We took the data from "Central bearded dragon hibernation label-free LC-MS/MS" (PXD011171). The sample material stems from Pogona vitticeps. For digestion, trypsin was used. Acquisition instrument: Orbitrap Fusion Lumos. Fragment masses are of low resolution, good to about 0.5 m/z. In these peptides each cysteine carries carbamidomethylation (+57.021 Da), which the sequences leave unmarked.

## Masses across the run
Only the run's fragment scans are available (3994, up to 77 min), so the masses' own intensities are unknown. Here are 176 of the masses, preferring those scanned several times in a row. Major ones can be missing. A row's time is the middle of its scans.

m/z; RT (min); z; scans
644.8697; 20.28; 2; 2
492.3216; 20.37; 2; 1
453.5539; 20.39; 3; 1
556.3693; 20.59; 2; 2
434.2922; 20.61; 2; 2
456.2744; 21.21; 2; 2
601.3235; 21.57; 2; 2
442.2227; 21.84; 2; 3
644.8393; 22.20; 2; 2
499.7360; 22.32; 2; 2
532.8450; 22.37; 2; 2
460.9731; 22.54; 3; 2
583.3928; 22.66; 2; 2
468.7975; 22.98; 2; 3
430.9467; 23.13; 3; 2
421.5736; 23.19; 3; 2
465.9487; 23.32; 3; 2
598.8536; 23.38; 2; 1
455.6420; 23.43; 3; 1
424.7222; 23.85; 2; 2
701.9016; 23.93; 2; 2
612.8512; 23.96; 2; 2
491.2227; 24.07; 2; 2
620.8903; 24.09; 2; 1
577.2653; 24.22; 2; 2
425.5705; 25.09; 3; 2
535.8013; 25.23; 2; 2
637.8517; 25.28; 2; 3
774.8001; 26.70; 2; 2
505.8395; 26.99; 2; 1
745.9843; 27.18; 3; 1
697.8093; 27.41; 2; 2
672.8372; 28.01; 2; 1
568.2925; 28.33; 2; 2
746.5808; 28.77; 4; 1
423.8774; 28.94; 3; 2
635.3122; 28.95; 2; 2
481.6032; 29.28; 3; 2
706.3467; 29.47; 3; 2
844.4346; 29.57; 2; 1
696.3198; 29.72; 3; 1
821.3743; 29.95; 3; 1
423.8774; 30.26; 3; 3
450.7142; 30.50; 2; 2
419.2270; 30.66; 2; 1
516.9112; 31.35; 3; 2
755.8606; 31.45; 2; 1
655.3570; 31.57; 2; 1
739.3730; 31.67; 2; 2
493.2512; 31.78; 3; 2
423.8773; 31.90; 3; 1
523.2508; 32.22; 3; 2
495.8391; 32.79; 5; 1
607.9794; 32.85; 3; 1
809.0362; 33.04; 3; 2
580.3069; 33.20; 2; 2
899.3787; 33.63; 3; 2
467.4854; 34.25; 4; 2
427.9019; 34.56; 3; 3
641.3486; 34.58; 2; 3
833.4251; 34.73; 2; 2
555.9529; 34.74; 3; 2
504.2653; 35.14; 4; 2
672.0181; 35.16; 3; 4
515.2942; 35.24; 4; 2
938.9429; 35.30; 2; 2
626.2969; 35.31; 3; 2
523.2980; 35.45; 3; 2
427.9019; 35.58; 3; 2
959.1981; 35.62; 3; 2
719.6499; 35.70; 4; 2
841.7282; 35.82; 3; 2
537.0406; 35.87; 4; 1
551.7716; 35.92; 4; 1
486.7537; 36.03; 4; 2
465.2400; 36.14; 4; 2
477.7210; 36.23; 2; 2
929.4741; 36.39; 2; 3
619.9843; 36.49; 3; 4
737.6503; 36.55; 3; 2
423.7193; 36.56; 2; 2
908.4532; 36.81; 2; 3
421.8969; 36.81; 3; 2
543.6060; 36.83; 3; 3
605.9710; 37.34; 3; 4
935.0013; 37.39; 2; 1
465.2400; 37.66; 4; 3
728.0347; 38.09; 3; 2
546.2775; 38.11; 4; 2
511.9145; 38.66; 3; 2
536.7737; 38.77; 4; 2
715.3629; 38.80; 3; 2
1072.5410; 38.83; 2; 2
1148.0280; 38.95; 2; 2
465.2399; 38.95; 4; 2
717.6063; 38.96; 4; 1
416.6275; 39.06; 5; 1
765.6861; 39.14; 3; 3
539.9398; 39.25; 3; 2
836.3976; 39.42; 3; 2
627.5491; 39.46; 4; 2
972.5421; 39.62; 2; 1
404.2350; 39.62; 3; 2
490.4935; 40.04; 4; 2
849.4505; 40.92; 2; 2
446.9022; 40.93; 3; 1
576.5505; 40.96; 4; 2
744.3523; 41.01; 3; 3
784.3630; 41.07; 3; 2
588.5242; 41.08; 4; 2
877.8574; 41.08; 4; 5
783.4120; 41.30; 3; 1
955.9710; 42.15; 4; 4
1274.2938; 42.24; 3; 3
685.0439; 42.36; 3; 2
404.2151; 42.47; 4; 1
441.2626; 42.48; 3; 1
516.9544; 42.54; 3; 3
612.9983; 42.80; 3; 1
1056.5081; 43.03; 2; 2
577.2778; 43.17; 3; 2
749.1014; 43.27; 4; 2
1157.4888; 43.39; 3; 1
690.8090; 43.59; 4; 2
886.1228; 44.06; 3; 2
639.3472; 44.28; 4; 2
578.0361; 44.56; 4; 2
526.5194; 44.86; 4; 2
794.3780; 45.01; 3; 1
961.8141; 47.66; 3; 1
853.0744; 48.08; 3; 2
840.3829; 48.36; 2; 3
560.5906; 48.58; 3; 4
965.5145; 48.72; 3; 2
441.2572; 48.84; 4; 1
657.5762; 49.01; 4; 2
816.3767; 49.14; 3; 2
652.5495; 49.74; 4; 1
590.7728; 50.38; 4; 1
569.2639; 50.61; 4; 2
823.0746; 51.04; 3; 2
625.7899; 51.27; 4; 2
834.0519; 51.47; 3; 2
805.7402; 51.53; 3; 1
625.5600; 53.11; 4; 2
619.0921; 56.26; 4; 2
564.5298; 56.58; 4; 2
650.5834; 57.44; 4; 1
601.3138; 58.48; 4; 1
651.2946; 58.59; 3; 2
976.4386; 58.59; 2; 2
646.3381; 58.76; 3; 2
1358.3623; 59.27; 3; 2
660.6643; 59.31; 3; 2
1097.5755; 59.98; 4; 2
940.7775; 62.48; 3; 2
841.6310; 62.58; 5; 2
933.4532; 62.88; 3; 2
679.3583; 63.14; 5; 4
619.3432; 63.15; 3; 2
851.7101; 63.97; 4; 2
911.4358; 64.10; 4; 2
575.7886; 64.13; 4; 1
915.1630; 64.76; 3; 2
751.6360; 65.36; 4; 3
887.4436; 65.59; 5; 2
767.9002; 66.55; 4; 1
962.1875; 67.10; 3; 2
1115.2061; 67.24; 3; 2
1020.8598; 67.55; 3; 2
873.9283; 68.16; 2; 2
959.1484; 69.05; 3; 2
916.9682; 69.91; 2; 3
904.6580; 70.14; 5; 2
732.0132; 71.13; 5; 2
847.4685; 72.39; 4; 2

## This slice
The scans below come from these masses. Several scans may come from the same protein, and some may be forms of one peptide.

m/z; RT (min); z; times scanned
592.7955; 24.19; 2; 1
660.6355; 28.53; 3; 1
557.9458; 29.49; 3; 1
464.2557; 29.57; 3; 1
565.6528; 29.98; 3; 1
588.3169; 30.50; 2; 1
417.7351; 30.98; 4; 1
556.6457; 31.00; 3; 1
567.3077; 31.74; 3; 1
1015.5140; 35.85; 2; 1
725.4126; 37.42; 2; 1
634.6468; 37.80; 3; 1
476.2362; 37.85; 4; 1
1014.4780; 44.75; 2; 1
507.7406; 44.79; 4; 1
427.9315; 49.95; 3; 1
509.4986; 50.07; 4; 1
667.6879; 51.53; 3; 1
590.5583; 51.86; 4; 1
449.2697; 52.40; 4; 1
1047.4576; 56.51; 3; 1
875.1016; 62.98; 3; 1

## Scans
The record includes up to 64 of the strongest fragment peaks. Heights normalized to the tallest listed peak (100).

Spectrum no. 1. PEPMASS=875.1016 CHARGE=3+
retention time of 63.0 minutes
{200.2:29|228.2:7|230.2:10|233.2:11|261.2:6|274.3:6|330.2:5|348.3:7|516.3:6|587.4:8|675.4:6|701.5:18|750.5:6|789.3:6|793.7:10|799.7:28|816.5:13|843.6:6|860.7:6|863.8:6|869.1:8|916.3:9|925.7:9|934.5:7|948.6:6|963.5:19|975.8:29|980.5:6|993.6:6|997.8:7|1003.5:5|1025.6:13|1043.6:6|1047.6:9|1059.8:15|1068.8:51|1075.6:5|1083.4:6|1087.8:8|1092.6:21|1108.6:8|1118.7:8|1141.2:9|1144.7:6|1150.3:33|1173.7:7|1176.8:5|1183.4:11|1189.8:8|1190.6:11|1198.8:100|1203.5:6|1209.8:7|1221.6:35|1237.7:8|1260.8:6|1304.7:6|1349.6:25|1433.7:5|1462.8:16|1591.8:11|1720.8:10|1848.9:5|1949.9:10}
Match: NLPYSVTQEELKEEFDNALEVR, 99%
Ions assigned:
* 200.2 = a2
* 228.2 = b2
* 274.3 = y2
* 516.3 = y4
* 587.4 = y5
* 675.4 = y11++
* 701.5 = y6
* 799.7 = y20+++
* 816.5 = y7
* 869.1 = parent-H2O+++
* 963.5 = y8
* 975.8 = y16++
* 1059.8 = y18-H2O++
* 1068.8 = y18++
* 1075.6 = y9-NH3
* 1092.6 = y9
* 1141.2 = y19-H2O++
* 1150.3 = y19++
* 1189.8 = y20-H2O++
* 1198.8 = y20++
* 1203.5 = y10-H2O
* 1221.6 = y10
* 1349.6 = y11
* 1462.8 = y12
* 1591.8 = y13
* 1720.8 = y14
* 1848.9 = y15
* 1949.9 = y16

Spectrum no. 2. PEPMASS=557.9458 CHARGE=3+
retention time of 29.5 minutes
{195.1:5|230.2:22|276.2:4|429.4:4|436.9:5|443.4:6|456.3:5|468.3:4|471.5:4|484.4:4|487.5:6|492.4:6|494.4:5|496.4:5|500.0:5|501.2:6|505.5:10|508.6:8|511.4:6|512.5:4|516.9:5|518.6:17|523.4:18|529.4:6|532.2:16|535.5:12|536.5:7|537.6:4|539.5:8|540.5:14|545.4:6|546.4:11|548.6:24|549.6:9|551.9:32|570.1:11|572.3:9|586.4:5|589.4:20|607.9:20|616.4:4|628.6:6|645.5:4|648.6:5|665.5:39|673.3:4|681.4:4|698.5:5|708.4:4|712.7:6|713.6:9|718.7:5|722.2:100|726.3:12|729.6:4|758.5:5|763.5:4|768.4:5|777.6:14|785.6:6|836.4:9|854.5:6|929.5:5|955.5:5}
Match: TQLDASTTKHPSEEK, 99%
Ions assigned:
* 230.2 = b2
* 276.2 = y2
* 492.4 = y4
* 529.4 = b5
* 551.9 = parent-H2O+++
* 572.3 = y10++ or y5-NH3
* 589.4 = y5
* 607.9 = y11++
* 616.4 = b6
* 665.5 = y12++
* 708.4 = y6-H2O
* 722.2 = y13++
* 726.3 = y6
* 763.5 = b14++
* 854.5 = y7
* 955.5 = y8

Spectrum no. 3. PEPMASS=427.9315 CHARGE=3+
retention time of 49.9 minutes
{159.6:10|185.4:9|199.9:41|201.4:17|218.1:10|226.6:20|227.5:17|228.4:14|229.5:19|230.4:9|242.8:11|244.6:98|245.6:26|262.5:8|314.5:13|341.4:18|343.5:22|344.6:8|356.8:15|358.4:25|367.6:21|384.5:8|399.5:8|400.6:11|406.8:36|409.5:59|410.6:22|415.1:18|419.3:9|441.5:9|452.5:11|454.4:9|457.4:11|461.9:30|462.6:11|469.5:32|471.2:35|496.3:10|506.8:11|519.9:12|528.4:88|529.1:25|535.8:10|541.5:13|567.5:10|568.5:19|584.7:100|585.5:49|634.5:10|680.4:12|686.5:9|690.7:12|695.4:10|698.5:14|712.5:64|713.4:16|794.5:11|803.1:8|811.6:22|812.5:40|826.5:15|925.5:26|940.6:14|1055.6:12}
Match: ILDEVKLQVPK, 99%
Ions assigned:
* 356.8 = y6++
* 471.2 = y4 or b4
* 528.4 = y9++
* 568.5 = b10++
* 584.7 = y10++ or y5
* 698.5 = b6
* 712.5 = y6
* 713.4 = y6 M+1
* 811.6 = y7 or b7
* 940.6 = y8
* 1055.6 = y9

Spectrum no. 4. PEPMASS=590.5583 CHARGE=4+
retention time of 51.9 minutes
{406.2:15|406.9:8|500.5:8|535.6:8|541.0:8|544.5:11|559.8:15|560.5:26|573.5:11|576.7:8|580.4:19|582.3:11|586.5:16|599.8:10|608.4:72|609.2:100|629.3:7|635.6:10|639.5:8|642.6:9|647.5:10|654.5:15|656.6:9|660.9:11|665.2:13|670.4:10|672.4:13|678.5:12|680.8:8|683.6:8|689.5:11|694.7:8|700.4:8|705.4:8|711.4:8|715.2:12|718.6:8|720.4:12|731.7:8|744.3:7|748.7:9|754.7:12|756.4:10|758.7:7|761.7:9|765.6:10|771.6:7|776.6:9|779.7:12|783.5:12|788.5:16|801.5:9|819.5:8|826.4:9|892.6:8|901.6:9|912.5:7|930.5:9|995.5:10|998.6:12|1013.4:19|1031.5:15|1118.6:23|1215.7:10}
Match: EKLGEDEETIPPEYRLIEAK, 99%
Ions assigned:
* 406.2 = y10+++
* 573.5 = y5
* 608.4 = y10++
* 665.2 = y11++
* 672.4 = b6
* 711.4 = y6-H2O
* 744.3 = y19+++
* 801.5 = b7
* 892.6 = y7
* 912.5 = b8-H2O
* 930.5 = b8
* 995.5 = y17++
* 1013.4 = b9-H2O
* 1031.5 = b9
* 1118.6 = y9
* 1215.7 = y10

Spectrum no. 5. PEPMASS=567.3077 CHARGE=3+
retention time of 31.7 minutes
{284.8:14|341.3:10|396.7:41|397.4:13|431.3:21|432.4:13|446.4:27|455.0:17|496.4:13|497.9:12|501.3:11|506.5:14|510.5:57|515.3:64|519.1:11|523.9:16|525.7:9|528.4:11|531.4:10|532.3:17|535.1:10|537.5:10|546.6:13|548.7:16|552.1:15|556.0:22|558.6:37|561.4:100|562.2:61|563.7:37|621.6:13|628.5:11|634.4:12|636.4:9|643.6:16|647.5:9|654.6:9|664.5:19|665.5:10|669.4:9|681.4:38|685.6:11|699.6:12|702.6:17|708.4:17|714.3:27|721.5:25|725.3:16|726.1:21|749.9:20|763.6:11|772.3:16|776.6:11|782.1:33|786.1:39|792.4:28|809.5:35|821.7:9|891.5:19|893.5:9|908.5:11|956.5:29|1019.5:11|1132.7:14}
Match: HIRQEQVQLHQQR, 99%
Ions assigned:
* 284.8 = y4++
* 396.7 = b6++
* 431.3 = y3
* 446.4 = b7++
* 455.0 = y7++
* 501.3 = b8-H2O++
* 510.5 = b8++
* 519.1 = y8++
* 561.4 = parent-H2O+++
* 636.4 = a5
* 647.5 = y10++
* 681.4 = y5
* 699.6 = b11++
* 763.6 = b12++
* 782.1 = y12++
* 792.4 = b6
* 809.5 = y6
* 891.5 = b7
* 908.5 = y7
* 1019.5 = b8
* 1132.7 = b9

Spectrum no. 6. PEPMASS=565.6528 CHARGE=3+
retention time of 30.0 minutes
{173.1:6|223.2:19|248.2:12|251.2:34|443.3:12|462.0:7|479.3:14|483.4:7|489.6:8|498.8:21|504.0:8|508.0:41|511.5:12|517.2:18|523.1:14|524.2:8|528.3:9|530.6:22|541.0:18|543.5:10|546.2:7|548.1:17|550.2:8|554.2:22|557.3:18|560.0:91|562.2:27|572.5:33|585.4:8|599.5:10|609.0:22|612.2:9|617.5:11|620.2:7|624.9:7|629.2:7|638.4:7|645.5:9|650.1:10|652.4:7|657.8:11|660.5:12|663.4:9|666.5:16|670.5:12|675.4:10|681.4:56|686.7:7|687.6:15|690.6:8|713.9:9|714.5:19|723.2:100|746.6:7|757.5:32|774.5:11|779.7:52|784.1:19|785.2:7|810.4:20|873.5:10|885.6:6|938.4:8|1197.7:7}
Match: HLLDSDEKGKPVKTK, 99%
Ions assigned:
* 223.2 = a2
* 248.2 = y2
* 251.2 = b2
* 443.3 = y8++
* 479.3 = b4
* 483.4 = b13+++
* 508.0 = y9++
* 517.2 = b14+++
* 560.0 = parent-H2O+++
* 562.2 = b10++
* 572.5 = y5
* 609.0 = y11++
* 660.5 = b12++
* 663.4 = b6-H2O
* 666.5 = y12++
* 681.4 = b6
* 713.9 = y13-H2O++
* 723.2 = y13++
* 757.5 = y7
* 779.7 = y14++
* 810.4 = b7
* 885.6 = y8
* 938.4 = b8

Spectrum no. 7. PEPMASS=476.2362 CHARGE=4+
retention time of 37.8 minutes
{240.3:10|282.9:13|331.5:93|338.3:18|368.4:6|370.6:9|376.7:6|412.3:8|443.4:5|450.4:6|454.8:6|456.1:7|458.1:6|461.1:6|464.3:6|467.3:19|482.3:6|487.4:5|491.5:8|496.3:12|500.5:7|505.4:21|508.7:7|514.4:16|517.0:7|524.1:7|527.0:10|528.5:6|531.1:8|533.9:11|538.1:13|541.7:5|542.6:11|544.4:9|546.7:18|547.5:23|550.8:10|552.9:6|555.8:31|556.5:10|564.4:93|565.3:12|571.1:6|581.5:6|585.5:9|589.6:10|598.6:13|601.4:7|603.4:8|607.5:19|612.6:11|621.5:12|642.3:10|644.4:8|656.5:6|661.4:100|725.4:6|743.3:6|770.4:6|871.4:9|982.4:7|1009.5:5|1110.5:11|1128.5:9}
Match: EKKPGEQDDTIPPEYR, 90%
Ions assigned:
* 240.3 = b2-H2O
* 282.9 = y4++
* 331.5 = y5++
* 338.3 = y2
* 368.4 = b3-H2O
* 450.4 = y3-NH3
* 467.3 = y3
* 505.4 = b9-H2O++
* 514.4 = b9++
* 544.4 = y9-H2O++
* 555.8 = b10-H2O++
* 564.4 = y4
* 565.3 = y4 M+1
* 612.6 = b11-H2O++
* 621.5 = b11++
* 644.4 = y5-NH3
* 661.4 = y5
* 1009.5 = b9-H2O
* 1110.5 = b10-H2O
* 1128.5 = b10

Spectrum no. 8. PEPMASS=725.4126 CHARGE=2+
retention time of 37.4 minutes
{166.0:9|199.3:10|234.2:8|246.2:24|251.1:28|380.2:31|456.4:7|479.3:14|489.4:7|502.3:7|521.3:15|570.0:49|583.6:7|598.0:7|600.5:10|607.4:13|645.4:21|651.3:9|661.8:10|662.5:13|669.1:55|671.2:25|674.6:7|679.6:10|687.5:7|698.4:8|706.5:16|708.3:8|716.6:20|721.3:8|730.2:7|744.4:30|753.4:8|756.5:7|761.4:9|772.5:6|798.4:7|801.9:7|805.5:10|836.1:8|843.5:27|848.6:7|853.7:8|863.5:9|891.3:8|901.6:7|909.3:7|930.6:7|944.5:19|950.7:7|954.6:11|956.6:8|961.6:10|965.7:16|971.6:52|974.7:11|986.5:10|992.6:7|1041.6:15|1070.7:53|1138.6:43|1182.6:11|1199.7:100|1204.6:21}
Match: IHEVQVVGVKDAR, 99%
Ions assigned:
* 234.2 = b2-NH3
* 246.2 = y2
* 251.1 = b2
* 380.2 = b3
* 479.3 = b4
* 489.4 = y4
* 600.5 = y11++
* 607.4 = b5
* 645.4 = y6
* 669.1 = y12++
* 706.5 = b6
* 716.6 = parent-H2O++
* 744.4 = y7
* 805.5 = b7
* 843.5 = y8
* 944.5 = b9-NH3
* 954.6 = y9-NH3
* 961.6 = b9
* 971.6 = y9
* 1070.7 = y10
* 1182.6 = y11-NH3
* 1199.7 = y11
* 1204.6 = b11

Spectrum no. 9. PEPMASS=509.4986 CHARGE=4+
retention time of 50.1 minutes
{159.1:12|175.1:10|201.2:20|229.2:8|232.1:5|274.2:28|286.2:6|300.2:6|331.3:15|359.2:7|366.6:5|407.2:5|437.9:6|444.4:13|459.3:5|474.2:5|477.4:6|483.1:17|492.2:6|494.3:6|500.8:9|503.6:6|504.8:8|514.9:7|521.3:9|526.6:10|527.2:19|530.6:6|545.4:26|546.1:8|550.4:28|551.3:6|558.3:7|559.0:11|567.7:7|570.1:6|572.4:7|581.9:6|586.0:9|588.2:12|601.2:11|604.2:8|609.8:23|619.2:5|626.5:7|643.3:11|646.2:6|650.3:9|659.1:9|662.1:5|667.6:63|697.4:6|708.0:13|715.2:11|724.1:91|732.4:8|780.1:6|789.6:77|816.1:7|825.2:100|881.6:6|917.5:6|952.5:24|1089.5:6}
Match: TGDIAMLDEHGYCKIVGR, 99%
Ions assigned:
* 159.1 = b2
* 175.1 = y1
* 232.1 = y2
* 274.2 = b3
* 331.3 = y3
* 359.2 = a4
* 444.4 = y4
* 483.1 = y12+++
* 545.4 = y9++
* 550.4 = y14+++
* 572.4 = y5
* 588.2 = y15+++
* 609.8 = y10++
* 643.3 = b12-H2O++
* 667.6 = y11++
* 724.1 = y12++
* 732.4 = y6
* 789.6 = y13++
* 825.2 = y14++
* 881.6 = y15++
* 952.5 = y8
* 1089.5 = y9

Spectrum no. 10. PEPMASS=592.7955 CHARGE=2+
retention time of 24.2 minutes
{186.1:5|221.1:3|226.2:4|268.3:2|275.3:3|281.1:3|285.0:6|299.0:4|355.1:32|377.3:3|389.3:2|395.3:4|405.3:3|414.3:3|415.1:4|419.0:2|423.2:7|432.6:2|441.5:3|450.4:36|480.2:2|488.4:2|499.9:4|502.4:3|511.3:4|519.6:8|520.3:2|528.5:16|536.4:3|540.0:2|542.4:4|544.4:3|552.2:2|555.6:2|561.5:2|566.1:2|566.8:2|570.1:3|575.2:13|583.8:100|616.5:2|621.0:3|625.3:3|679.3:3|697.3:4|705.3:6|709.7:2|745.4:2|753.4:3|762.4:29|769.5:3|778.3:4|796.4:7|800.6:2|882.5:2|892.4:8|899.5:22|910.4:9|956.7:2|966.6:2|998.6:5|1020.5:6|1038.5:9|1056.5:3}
Match: EGVHGGCVNKK, 99%
Ions assigned:
* 275.3 = y2
* 389.3 = y3
* 395.3 = a4
* 405.3 = b4-H2O
* 423.2 = b4
* 450.4 = y8++
* 480.2 = b5
* 488.4 = y4
* 499.9 = y9++
* 528.5 = y10++
* 583.8 = parent-H2O++
* 679.3 = b7-H2O
* 697.3 = b7
* 705.3 = y6
* 745.4 = y7-NH3
* 762.4 = y7
* 778.3 = b8-H2O
* 796.4 = b8
* 892.4 = b9-H2O
* 899.5 = y8
* 910.4 = b9
* 998.6 = y9
* 1020.5 = b10-H2O
* 1038.5 = b10

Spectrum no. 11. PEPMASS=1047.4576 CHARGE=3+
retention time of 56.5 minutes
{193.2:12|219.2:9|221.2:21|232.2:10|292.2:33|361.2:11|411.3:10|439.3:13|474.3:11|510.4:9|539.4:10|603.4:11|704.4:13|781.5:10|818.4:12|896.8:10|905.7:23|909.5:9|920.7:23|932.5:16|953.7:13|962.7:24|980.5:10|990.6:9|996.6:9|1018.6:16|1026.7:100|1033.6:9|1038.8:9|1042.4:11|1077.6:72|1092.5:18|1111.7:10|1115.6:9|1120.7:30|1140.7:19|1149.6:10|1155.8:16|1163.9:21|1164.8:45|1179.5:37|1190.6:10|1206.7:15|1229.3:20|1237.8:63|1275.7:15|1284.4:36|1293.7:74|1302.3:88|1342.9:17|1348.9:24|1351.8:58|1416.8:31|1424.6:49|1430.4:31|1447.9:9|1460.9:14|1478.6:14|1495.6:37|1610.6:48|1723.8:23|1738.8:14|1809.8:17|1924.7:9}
Match: GYAFVEFSSVEDAKDAMNSCNNTEIEGR, 99%
Ions assigned:
* 193.2 = a2
* 221.2 = b2
* 232.2 = y2
* 292.2 = b3
* 361.2 = y3
* 439.3 = b4
* 474.3 = y4
* 603.4 = y5
* 704.4 = y6
* 818.4 = y7
* 905.7 = y16++
* 932.5 = y8
* 1018.6 = y18-H2O++
* 1092.5 = y9
* 1111.7 = y20-H2O++
* 1120.7 = y20++
* 1163.9 = y21++
* 1179.5 = y10
* 1237.8 = y22++
* 1293.7 = y11
* 1302.3 = y23++
* 1351.8 = y24++
* 1424.6 = y12
* 1460.9 = y26++
* 1478.6 = y13-NH3
* 1495.6 = y13
* 1610.6 = y14
* 1738.8 = y15
* 1809.8 = y16
* 1924.7 = y17

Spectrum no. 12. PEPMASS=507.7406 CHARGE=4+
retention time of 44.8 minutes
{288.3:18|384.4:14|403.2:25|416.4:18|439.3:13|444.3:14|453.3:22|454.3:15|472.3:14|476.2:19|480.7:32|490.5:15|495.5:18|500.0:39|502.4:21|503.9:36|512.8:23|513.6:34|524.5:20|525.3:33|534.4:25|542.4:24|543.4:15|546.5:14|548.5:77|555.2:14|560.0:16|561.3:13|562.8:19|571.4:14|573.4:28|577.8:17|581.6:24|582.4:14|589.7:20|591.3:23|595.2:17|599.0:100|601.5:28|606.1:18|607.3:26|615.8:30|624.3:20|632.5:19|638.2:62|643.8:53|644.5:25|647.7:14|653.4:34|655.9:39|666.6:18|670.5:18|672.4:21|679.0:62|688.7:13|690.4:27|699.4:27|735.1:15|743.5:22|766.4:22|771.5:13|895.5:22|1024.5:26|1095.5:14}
Match: VKEGEECTAEEIKAFCK, 99%
Ions assigned:
* 512.8 = y8++
* 525.3 = y4
* 548.5 = y9++
* 599.0 = y10++
* 643.8 = y16+++
* 653.4 = y5
* 672.4 = b6
* 679.0 = y11++
* 688.7 = b12++
* 743.5 = y12++ or b13-H2O++
* 766.4 = y6
* 895.5 = y7
* 1024.5 = y8
* 1095.5 = y9

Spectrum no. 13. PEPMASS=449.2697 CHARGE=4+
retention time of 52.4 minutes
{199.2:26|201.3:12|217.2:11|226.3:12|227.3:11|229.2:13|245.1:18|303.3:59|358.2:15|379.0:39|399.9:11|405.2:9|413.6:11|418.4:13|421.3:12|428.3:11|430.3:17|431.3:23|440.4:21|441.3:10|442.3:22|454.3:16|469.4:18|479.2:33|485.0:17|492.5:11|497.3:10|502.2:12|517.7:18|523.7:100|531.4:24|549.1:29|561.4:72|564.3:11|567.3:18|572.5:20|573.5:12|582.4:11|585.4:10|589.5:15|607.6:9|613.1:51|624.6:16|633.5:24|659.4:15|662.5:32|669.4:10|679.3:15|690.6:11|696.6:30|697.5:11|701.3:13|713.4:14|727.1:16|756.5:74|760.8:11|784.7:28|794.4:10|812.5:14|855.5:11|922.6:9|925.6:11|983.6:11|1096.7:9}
Match: ILDEVKLQVPKLDQR, 98%
Ions assigned:
* 199.2 = a2
* 303.3 = y2
* 379.0 = y6++
* 418.4 = y3
* 428.3 = y7++
* 492.5 = y8++
* 523.7 = y13+++
* 531.4 = y4
* 549.1 = y9++
* 561.4 = y14+++
* 613.1 = y10++
* 659.4 = y5
* 662.5 = y11++
* 727.1 = y12++
* 756.5 = y6
* 784.7 = y13++
* 855.5 = y7
* 983.6 = y8
* 1096.7 = y9

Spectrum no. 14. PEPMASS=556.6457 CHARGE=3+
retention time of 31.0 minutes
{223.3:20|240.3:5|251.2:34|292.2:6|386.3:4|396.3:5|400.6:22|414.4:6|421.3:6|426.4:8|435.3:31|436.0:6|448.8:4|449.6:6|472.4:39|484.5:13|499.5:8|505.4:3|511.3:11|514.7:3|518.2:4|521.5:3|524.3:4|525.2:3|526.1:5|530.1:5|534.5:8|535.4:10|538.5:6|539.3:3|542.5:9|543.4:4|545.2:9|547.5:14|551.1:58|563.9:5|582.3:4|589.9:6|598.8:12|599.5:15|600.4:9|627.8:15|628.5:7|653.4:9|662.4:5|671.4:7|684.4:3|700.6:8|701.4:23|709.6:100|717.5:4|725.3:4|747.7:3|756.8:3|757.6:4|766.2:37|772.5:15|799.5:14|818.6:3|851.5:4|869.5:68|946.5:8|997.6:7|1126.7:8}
Match: HLYKEKPATQPVTR, 99%
Ions assigned:
* 223.3 = a2
* 251.2 = b2
* 386.3 = a3
* 396.3 = b3-H2O
* 400.6 = b6++
* 414.4 = b3
* 435.3 = y8++
* 448.8 = b7++
* 472.4 = y4
* 484.5 = b8++
* 499.5 = y9++
* 511.3 = y13+++
* 524.3 = b4-H2O
* 551.1 = parent-H2O+++
* 563.9 = y10++
* 589.9 = b10-H2O++
* 598.8 = b10++
* 600.4 = y5
* 627.8 = y11++
* 653.4 = b5-H2O
* 671.4 = b5
* 684.4 = y6-NH3
* 700.6 = y12-H2O++
* 701.4 = y6
* 709.6 = y12++
* 747.7 = b13++
* 766.2 = y13++
* 772.5 = y7
* 799.5 = b6
* 851.5 = y8-H2O
* 869.5 = y8
* 997.6 = y9
* 1126.7 = y10

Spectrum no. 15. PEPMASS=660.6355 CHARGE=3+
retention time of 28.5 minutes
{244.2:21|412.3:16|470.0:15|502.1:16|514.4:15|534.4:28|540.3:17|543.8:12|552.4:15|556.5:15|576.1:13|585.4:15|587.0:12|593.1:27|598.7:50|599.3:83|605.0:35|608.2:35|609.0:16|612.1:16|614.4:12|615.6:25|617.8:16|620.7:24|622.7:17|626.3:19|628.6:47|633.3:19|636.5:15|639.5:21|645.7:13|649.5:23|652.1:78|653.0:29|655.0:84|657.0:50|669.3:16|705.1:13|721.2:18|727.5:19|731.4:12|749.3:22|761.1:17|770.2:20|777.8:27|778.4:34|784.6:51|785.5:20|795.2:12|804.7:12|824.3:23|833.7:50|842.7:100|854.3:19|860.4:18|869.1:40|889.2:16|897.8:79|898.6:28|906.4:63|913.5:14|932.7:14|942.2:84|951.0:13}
Match: HKREEEEEEDEGAPAPK, 95%
Ions assigned:
* 244.2 = y2
* 412.3 = y4
* 470.0 = b7++
* 540.3 = y6
* 598.7 = b9++
* 655.0 = parent-H2O+++
* 669.3 = y7
* 749.3 = b12++
* 784.6 = y8 or b13++
* 833.7 = b14++
* 869.1 = b15++
* 913.5 = y9

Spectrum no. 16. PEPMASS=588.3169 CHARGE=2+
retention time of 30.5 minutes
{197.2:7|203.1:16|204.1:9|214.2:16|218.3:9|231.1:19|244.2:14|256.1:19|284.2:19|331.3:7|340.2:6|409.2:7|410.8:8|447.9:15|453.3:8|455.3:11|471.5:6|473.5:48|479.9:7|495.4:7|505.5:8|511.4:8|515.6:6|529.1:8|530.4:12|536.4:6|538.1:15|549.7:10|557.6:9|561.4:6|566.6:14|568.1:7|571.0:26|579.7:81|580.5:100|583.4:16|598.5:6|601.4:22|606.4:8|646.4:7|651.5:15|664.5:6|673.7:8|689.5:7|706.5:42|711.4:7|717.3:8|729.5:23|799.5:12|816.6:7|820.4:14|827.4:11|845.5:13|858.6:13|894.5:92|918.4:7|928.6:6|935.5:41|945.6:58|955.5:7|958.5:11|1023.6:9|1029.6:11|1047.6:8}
Match: TESEKAAQLAK, 99%
Ions assigned:
* 203.1 = a2
* 218.3 = y2
* 231.1 = b2
* 331.3 = y3
* 473.5 = y9++
* 530.4 = y5
* 538.1 = y10++
* 579.7 = parent-H2O++
* 583.4 = y6-H2O
* 601.4 = y6
* 646.4 = b6
* 711.4 = y7-H2O
* 717.3 = b7
* 729.5 = y7
* 827.4 = b8-H2O
* 845.5 = b8
* 858.6 = y8
* 928.6 = y9-NH3
* 945.6 = y9
* 958.5 = b9
* 1029.6 = b10

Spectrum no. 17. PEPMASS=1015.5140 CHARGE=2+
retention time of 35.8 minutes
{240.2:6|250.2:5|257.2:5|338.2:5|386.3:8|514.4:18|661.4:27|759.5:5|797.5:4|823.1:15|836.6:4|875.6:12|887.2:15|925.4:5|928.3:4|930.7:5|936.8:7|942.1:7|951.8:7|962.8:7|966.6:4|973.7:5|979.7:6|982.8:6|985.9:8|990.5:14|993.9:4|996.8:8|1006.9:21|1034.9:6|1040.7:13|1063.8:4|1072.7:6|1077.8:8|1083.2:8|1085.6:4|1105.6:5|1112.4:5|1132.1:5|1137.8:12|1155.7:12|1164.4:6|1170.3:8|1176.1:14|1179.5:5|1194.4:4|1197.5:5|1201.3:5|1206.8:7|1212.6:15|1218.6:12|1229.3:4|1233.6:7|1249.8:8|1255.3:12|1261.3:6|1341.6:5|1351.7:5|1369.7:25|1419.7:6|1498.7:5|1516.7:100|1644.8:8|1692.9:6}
Match: KEKKPGEQDDTIPPEYR, 99%
Ions assigned:
* 240.2 = b2-H2O
* 338.2 = y2
* 386.3 = b3
* 514.4 = b4
* 661.4 = y5
* 797.5 = b7
* 823.1 = y14++
* 875.6 = y7
* 887.2 = y15++
* 951.8 = y16++
* 990.5 = y8
* 1006.9 = parent-H2O++
* 1040.7 = b9
* 1105.6 = y9
* 1155.7 = b10
* 1233.6 = y10
* 1351.7 = b12-H2O
* 1369.7 = b12
* 1419.7 = y12
* 1498.7 = y13-H2O
* 1516.7 = y13
* 1644.8 = y14
* 1692.9 = b15

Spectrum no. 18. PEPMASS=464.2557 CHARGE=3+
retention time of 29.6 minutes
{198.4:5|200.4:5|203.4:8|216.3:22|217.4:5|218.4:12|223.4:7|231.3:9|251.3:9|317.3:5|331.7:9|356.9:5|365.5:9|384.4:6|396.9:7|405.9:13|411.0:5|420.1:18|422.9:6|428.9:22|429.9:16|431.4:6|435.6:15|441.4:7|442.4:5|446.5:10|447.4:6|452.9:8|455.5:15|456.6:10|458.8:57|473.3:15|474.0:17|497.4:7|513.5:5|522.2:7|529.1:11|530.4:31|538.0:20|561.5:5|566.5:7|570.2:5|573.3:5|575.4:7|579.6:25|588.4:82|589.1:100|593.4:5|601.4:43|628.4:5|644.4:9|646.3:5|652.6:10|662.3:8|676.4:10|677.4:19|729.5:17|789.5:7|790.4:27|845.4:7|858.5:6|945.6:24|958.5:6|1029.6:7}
Relative to scan 16, the neutral mass is about 215.13 Da heavier. Shared peaks include scan 16's y2, y5, y6, y7, y8, y9, y9++ and y10++. Shifted by that mass: that scan's b2 to 446.5 (b4 here).
Match: SKTESEKAAQLAK, 99%
Ions assigned:
* 216.3 = b2
* 218.4 = y2
* 317.3 = b3
* 331.7 = b6++
* 365.5 = y7++
* 431.4 = b8++
* 435.6 = y12+++
* 441.4 = y4-H2O
* 446.5 = b4
* 473.3 = y9++
* 529.1 = y10-H2O++
* 530.4 = y5
* 538.0 = y10++
* 588.4 = y11++
* 601.4 = y6
* 652.6 = y12++
* 662.3 = b6
* 729.5 = y7
* 790.4 = b7
* 858.5 = y8
* 945.6 = y9

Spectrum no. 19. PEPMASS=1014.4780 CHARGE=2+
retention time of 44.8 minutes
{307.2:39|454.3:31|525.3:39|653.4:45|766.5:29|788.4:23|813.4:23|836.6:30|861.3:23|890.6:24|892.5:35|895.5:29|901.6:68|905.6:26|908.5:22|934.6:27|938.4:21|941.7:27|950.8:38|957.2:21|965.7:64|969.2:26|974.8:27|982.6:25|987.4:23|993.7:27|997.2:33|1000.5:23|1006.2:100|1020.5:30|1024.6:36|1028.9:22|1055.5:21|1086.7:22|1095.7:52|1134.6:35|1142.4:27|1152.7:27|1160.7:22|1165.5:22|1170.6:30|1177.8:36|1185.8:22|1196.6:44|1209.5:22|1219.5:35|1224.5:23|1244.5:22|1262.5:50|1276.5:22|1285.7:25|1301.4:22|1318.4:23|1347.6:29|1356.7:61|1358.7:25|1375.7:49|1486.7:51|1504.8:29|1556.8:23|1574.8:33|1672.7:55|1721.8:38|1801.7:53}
The same neutral mass as scan 12, at another charge and at about the same time. Recurring here: that scan's y4, y5, y6, y7, y8 and y9.
Match: VKEGEECTAEEIKAFCK, 98%
Ions assigned:
* 307.2 = y2
* 454.3 = y3
* 525.3 = y4
* 653.4 = y5
* 766.5 = y6
* 836.6 = y14++
* 895.5 = y7
* 941.7 = b16++
* 987.4 = b9-NH3
* 1024.6 = y8
* 1095.7 = y9
* 1196.6 = y10
* 1244.5 = b11-H2O
* 1262.5 = b11
* 1347.6 = a12
* 1356.7 = y11
* 1375.7 = b12
* 1486.7 = b13-NH3
* 1556.8 = b14-H2O
* 1574.8 = b14
* 1721.8 = b15

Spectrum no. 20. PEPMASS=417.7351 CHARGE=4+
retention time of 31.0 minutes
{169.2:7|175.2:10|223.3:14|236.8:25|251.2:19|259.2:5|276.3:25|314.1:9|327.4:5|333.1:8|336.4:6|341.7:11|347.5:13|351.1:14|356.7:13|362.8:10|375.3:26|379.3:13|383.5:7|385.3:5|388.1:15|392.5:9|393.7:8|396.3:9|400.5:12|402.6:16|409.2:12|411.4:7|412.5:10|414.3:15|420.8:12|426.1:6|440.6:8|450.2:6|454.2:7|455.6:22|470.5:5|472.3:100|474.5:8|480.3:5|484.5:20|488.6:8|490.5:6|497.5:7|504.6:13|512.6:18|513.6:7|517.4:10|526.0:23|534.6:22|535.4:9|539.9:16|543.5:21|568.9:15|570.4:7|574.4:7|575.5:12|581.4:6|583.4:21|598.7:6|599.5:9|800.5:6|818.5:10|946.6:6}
Same neutral mass as scan 14, at another charge and at about the same time. The peaks in common include scan 14's b2, b3, b6++, b8++ and y4.
Match: HLYKEKPATQPVTR, 99%
Ions assigned:
* 175.2 = y1
* 223.3 = a2
* 236.8 = y4++
* 251.2 = b2
* 259.2 = y2-NH3
* 276.3 = y2
* 336.4 = b5++
* 375.3 = y3
* 396.3 = b3-H2O
* 400.5 = b6++
* 414.3 = b3
* 472.3 = y4
* 484.5 = b8++
* 526.0 = b9-H2O++
* 583.4 = y5-NH3

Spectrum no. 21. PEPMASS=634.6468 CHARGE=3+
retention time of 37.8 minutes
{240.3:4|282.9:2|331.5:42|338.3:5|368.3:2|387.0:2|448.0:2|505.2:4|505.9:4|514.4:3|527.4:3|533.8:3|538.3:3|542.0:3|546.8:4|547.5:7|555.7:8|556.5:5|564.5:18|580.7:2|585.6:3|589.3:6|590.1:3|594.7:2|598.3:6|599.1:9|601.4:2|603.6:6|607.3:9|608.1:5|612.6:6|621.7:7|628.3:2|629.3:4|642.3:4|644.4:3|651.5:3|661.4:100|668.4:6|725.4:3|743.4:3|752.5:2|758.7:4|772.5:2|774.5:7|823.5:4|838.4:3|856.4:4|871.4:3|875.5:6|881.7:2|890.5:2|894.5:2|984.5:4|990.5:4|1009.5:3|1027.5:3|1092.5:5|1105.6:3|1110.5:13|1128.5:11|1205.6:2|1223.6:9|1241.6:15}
The same neutral mass as scan 7, at another charge and at about the same time. Shared peaks include scan 7's b9++, b10, y2, y4, y5 and y5++.
Match: EKKPGEQDDTIPPEYR, 99%
Ions assigned:
* 240.3 = b2-H2O
* 331.5 = y5++
* 338.3 = y2
* 368.3 = b3-H2O
* 514.4 = b9++
* 564.5 = y4
* 644.4 = y5-NH3
* 651.5 = b6-H2O
* 661.4 = y5
* 774.5 = y6
* 875.5 = y7
* 894.5 = b8-H2O
* 990.5 = y8
* 1009.5 = b9-H2O
* 1027.5 = b9
* 1105.6 = y9
* 1110.5 = b10-H2O
* 1128.5 = b10
* 1223.6 = b11-H2O
* 1241.6 = b11

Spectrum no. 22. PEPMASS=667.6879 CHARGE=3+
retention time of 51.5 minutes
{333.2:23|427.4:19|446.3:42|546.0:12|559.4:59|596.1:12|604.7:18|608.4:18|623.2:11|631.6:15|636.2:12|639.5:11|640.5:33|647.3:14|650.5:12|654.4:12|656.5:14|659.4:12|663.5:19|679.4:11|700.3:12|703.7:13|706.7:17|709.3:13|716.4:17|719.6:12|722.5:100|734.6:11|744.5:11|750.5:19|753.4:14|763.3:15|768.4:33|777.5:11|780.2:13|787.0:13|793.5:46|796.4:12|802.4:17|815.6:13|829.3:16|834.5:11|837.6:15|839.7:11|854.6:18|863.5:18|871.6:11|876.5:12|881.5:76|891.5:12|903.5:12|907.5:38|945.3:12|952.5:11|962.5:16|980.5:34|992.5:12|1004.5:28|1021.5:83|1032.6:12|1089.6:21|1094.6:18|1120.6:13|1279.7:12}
Match: GATLSHSNIVNNAYLIGTR, 99%
Ions assigned:
* 333.2 = y3
* 446.3 = y4
* 559.4 = y5
* 640.5 = b13++
* 654.4 = b7
* 722.5 = y6
* 768.4 = b8
* 793.5 = y7
* 854.6 = b17-H2O++
* 863.5 = b17++ or b9-H2O
* 881.5 = b9
* 907.5 = y8
* 962.5 = b10-H2O
* 980.5 = b10
* 1004.5 = y9-NH3
* 1021.5 = y9
* 1094.6 = b11
* 1120.6 = y10
* 1279.7 = b13

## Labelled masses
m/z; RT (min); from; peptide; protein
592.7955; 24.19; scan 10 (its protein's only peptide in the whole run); EGVHGGCVNKK; PFN1 (rests on one peptide)
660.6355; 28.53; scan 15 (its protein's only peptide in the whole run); HKREEEEEEDEGAPAPK; NOP58 (rests on one peptide)
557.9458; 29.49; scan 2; TQLDASTTKHPSEEK; CAST
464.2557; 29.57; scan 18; SKTESEKAAQLAK; CAST
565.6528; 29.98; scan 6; HLLDSDEKGKPVKTK; CAST
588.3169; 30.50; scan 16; TESEKAAQLAK; CAST
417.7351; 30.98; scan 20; HLYKEKPATQPVTR; DMD
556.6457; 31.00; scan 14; HLYKEKPATQPVTR; DMD
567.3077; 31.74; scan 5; HIRQEQVQLHQQR; DMD
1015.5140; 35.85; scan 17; KEKKPGEQDDTIPPEYR; CAST
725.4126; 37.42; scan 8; IHEVQVVGVKDAR; ACSF2
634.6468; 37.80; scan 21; EKKPGEQDDTIPPEYR; CAST
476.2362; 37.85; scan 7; EKKPGEQDDTIPPEYR; CAST
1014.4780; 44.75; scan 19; VKEGEECTAEEIKAFCK; ACSF2
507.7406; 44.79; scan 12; VKEGEECTAEEIKAFCK; ACSF2
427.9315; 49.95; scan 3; ILDEVKLQVPK; DMD
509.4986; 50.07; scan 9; TGDIAMLDEHGYCKIVGR; ACSF2
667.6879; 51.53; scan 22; GATLSHSNIVNNAYLIGTR; ACSF2
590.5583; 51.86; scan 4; EKLGEDEETIPPEYRLIEAK; CAST
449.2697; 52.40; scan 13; ILDEVKLQVPKLDQR; DMD
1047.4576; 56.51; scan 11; GYAFVEFSSVEDAKDAMNSCNNTEIEGR; NCL
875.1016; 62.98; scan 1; NLPYSVTQEELKEEFDNALEVR; NCL

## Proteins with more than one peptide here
- Scans 1 and 11: 2 peptides of Nucleolin (NCL, A0A6J0V1U9). These scans cover residues 377-398 and 502-529 of its 695 residues.
- Scans 2, 4, 6, 7, 16, 17, 18 and 21: 7 peptides of Calpastatin (CAST, A0A6J0TK89). These scans cover residues 109-136, 447-463, 628-647 and 788-802 of its 885 residues.
- Scans 3, 5, 13, 14 and 20: 4 peptides of Dystrophin (DMD, A0ABM5FY71). These scans cover residues 282-294, 1501-1515 and 2406-2419 of its 3718 residues.
- Scans 8, 9, 12, 19 and 22: 4 peptides of Medium-chain acyl-CoA ligase ACSF2, mitochondrial (ACSF2, A0ABM5FMT7). These scans cover residues 314-332, 530-547, 574-586 and 597-613 of its 654 residues.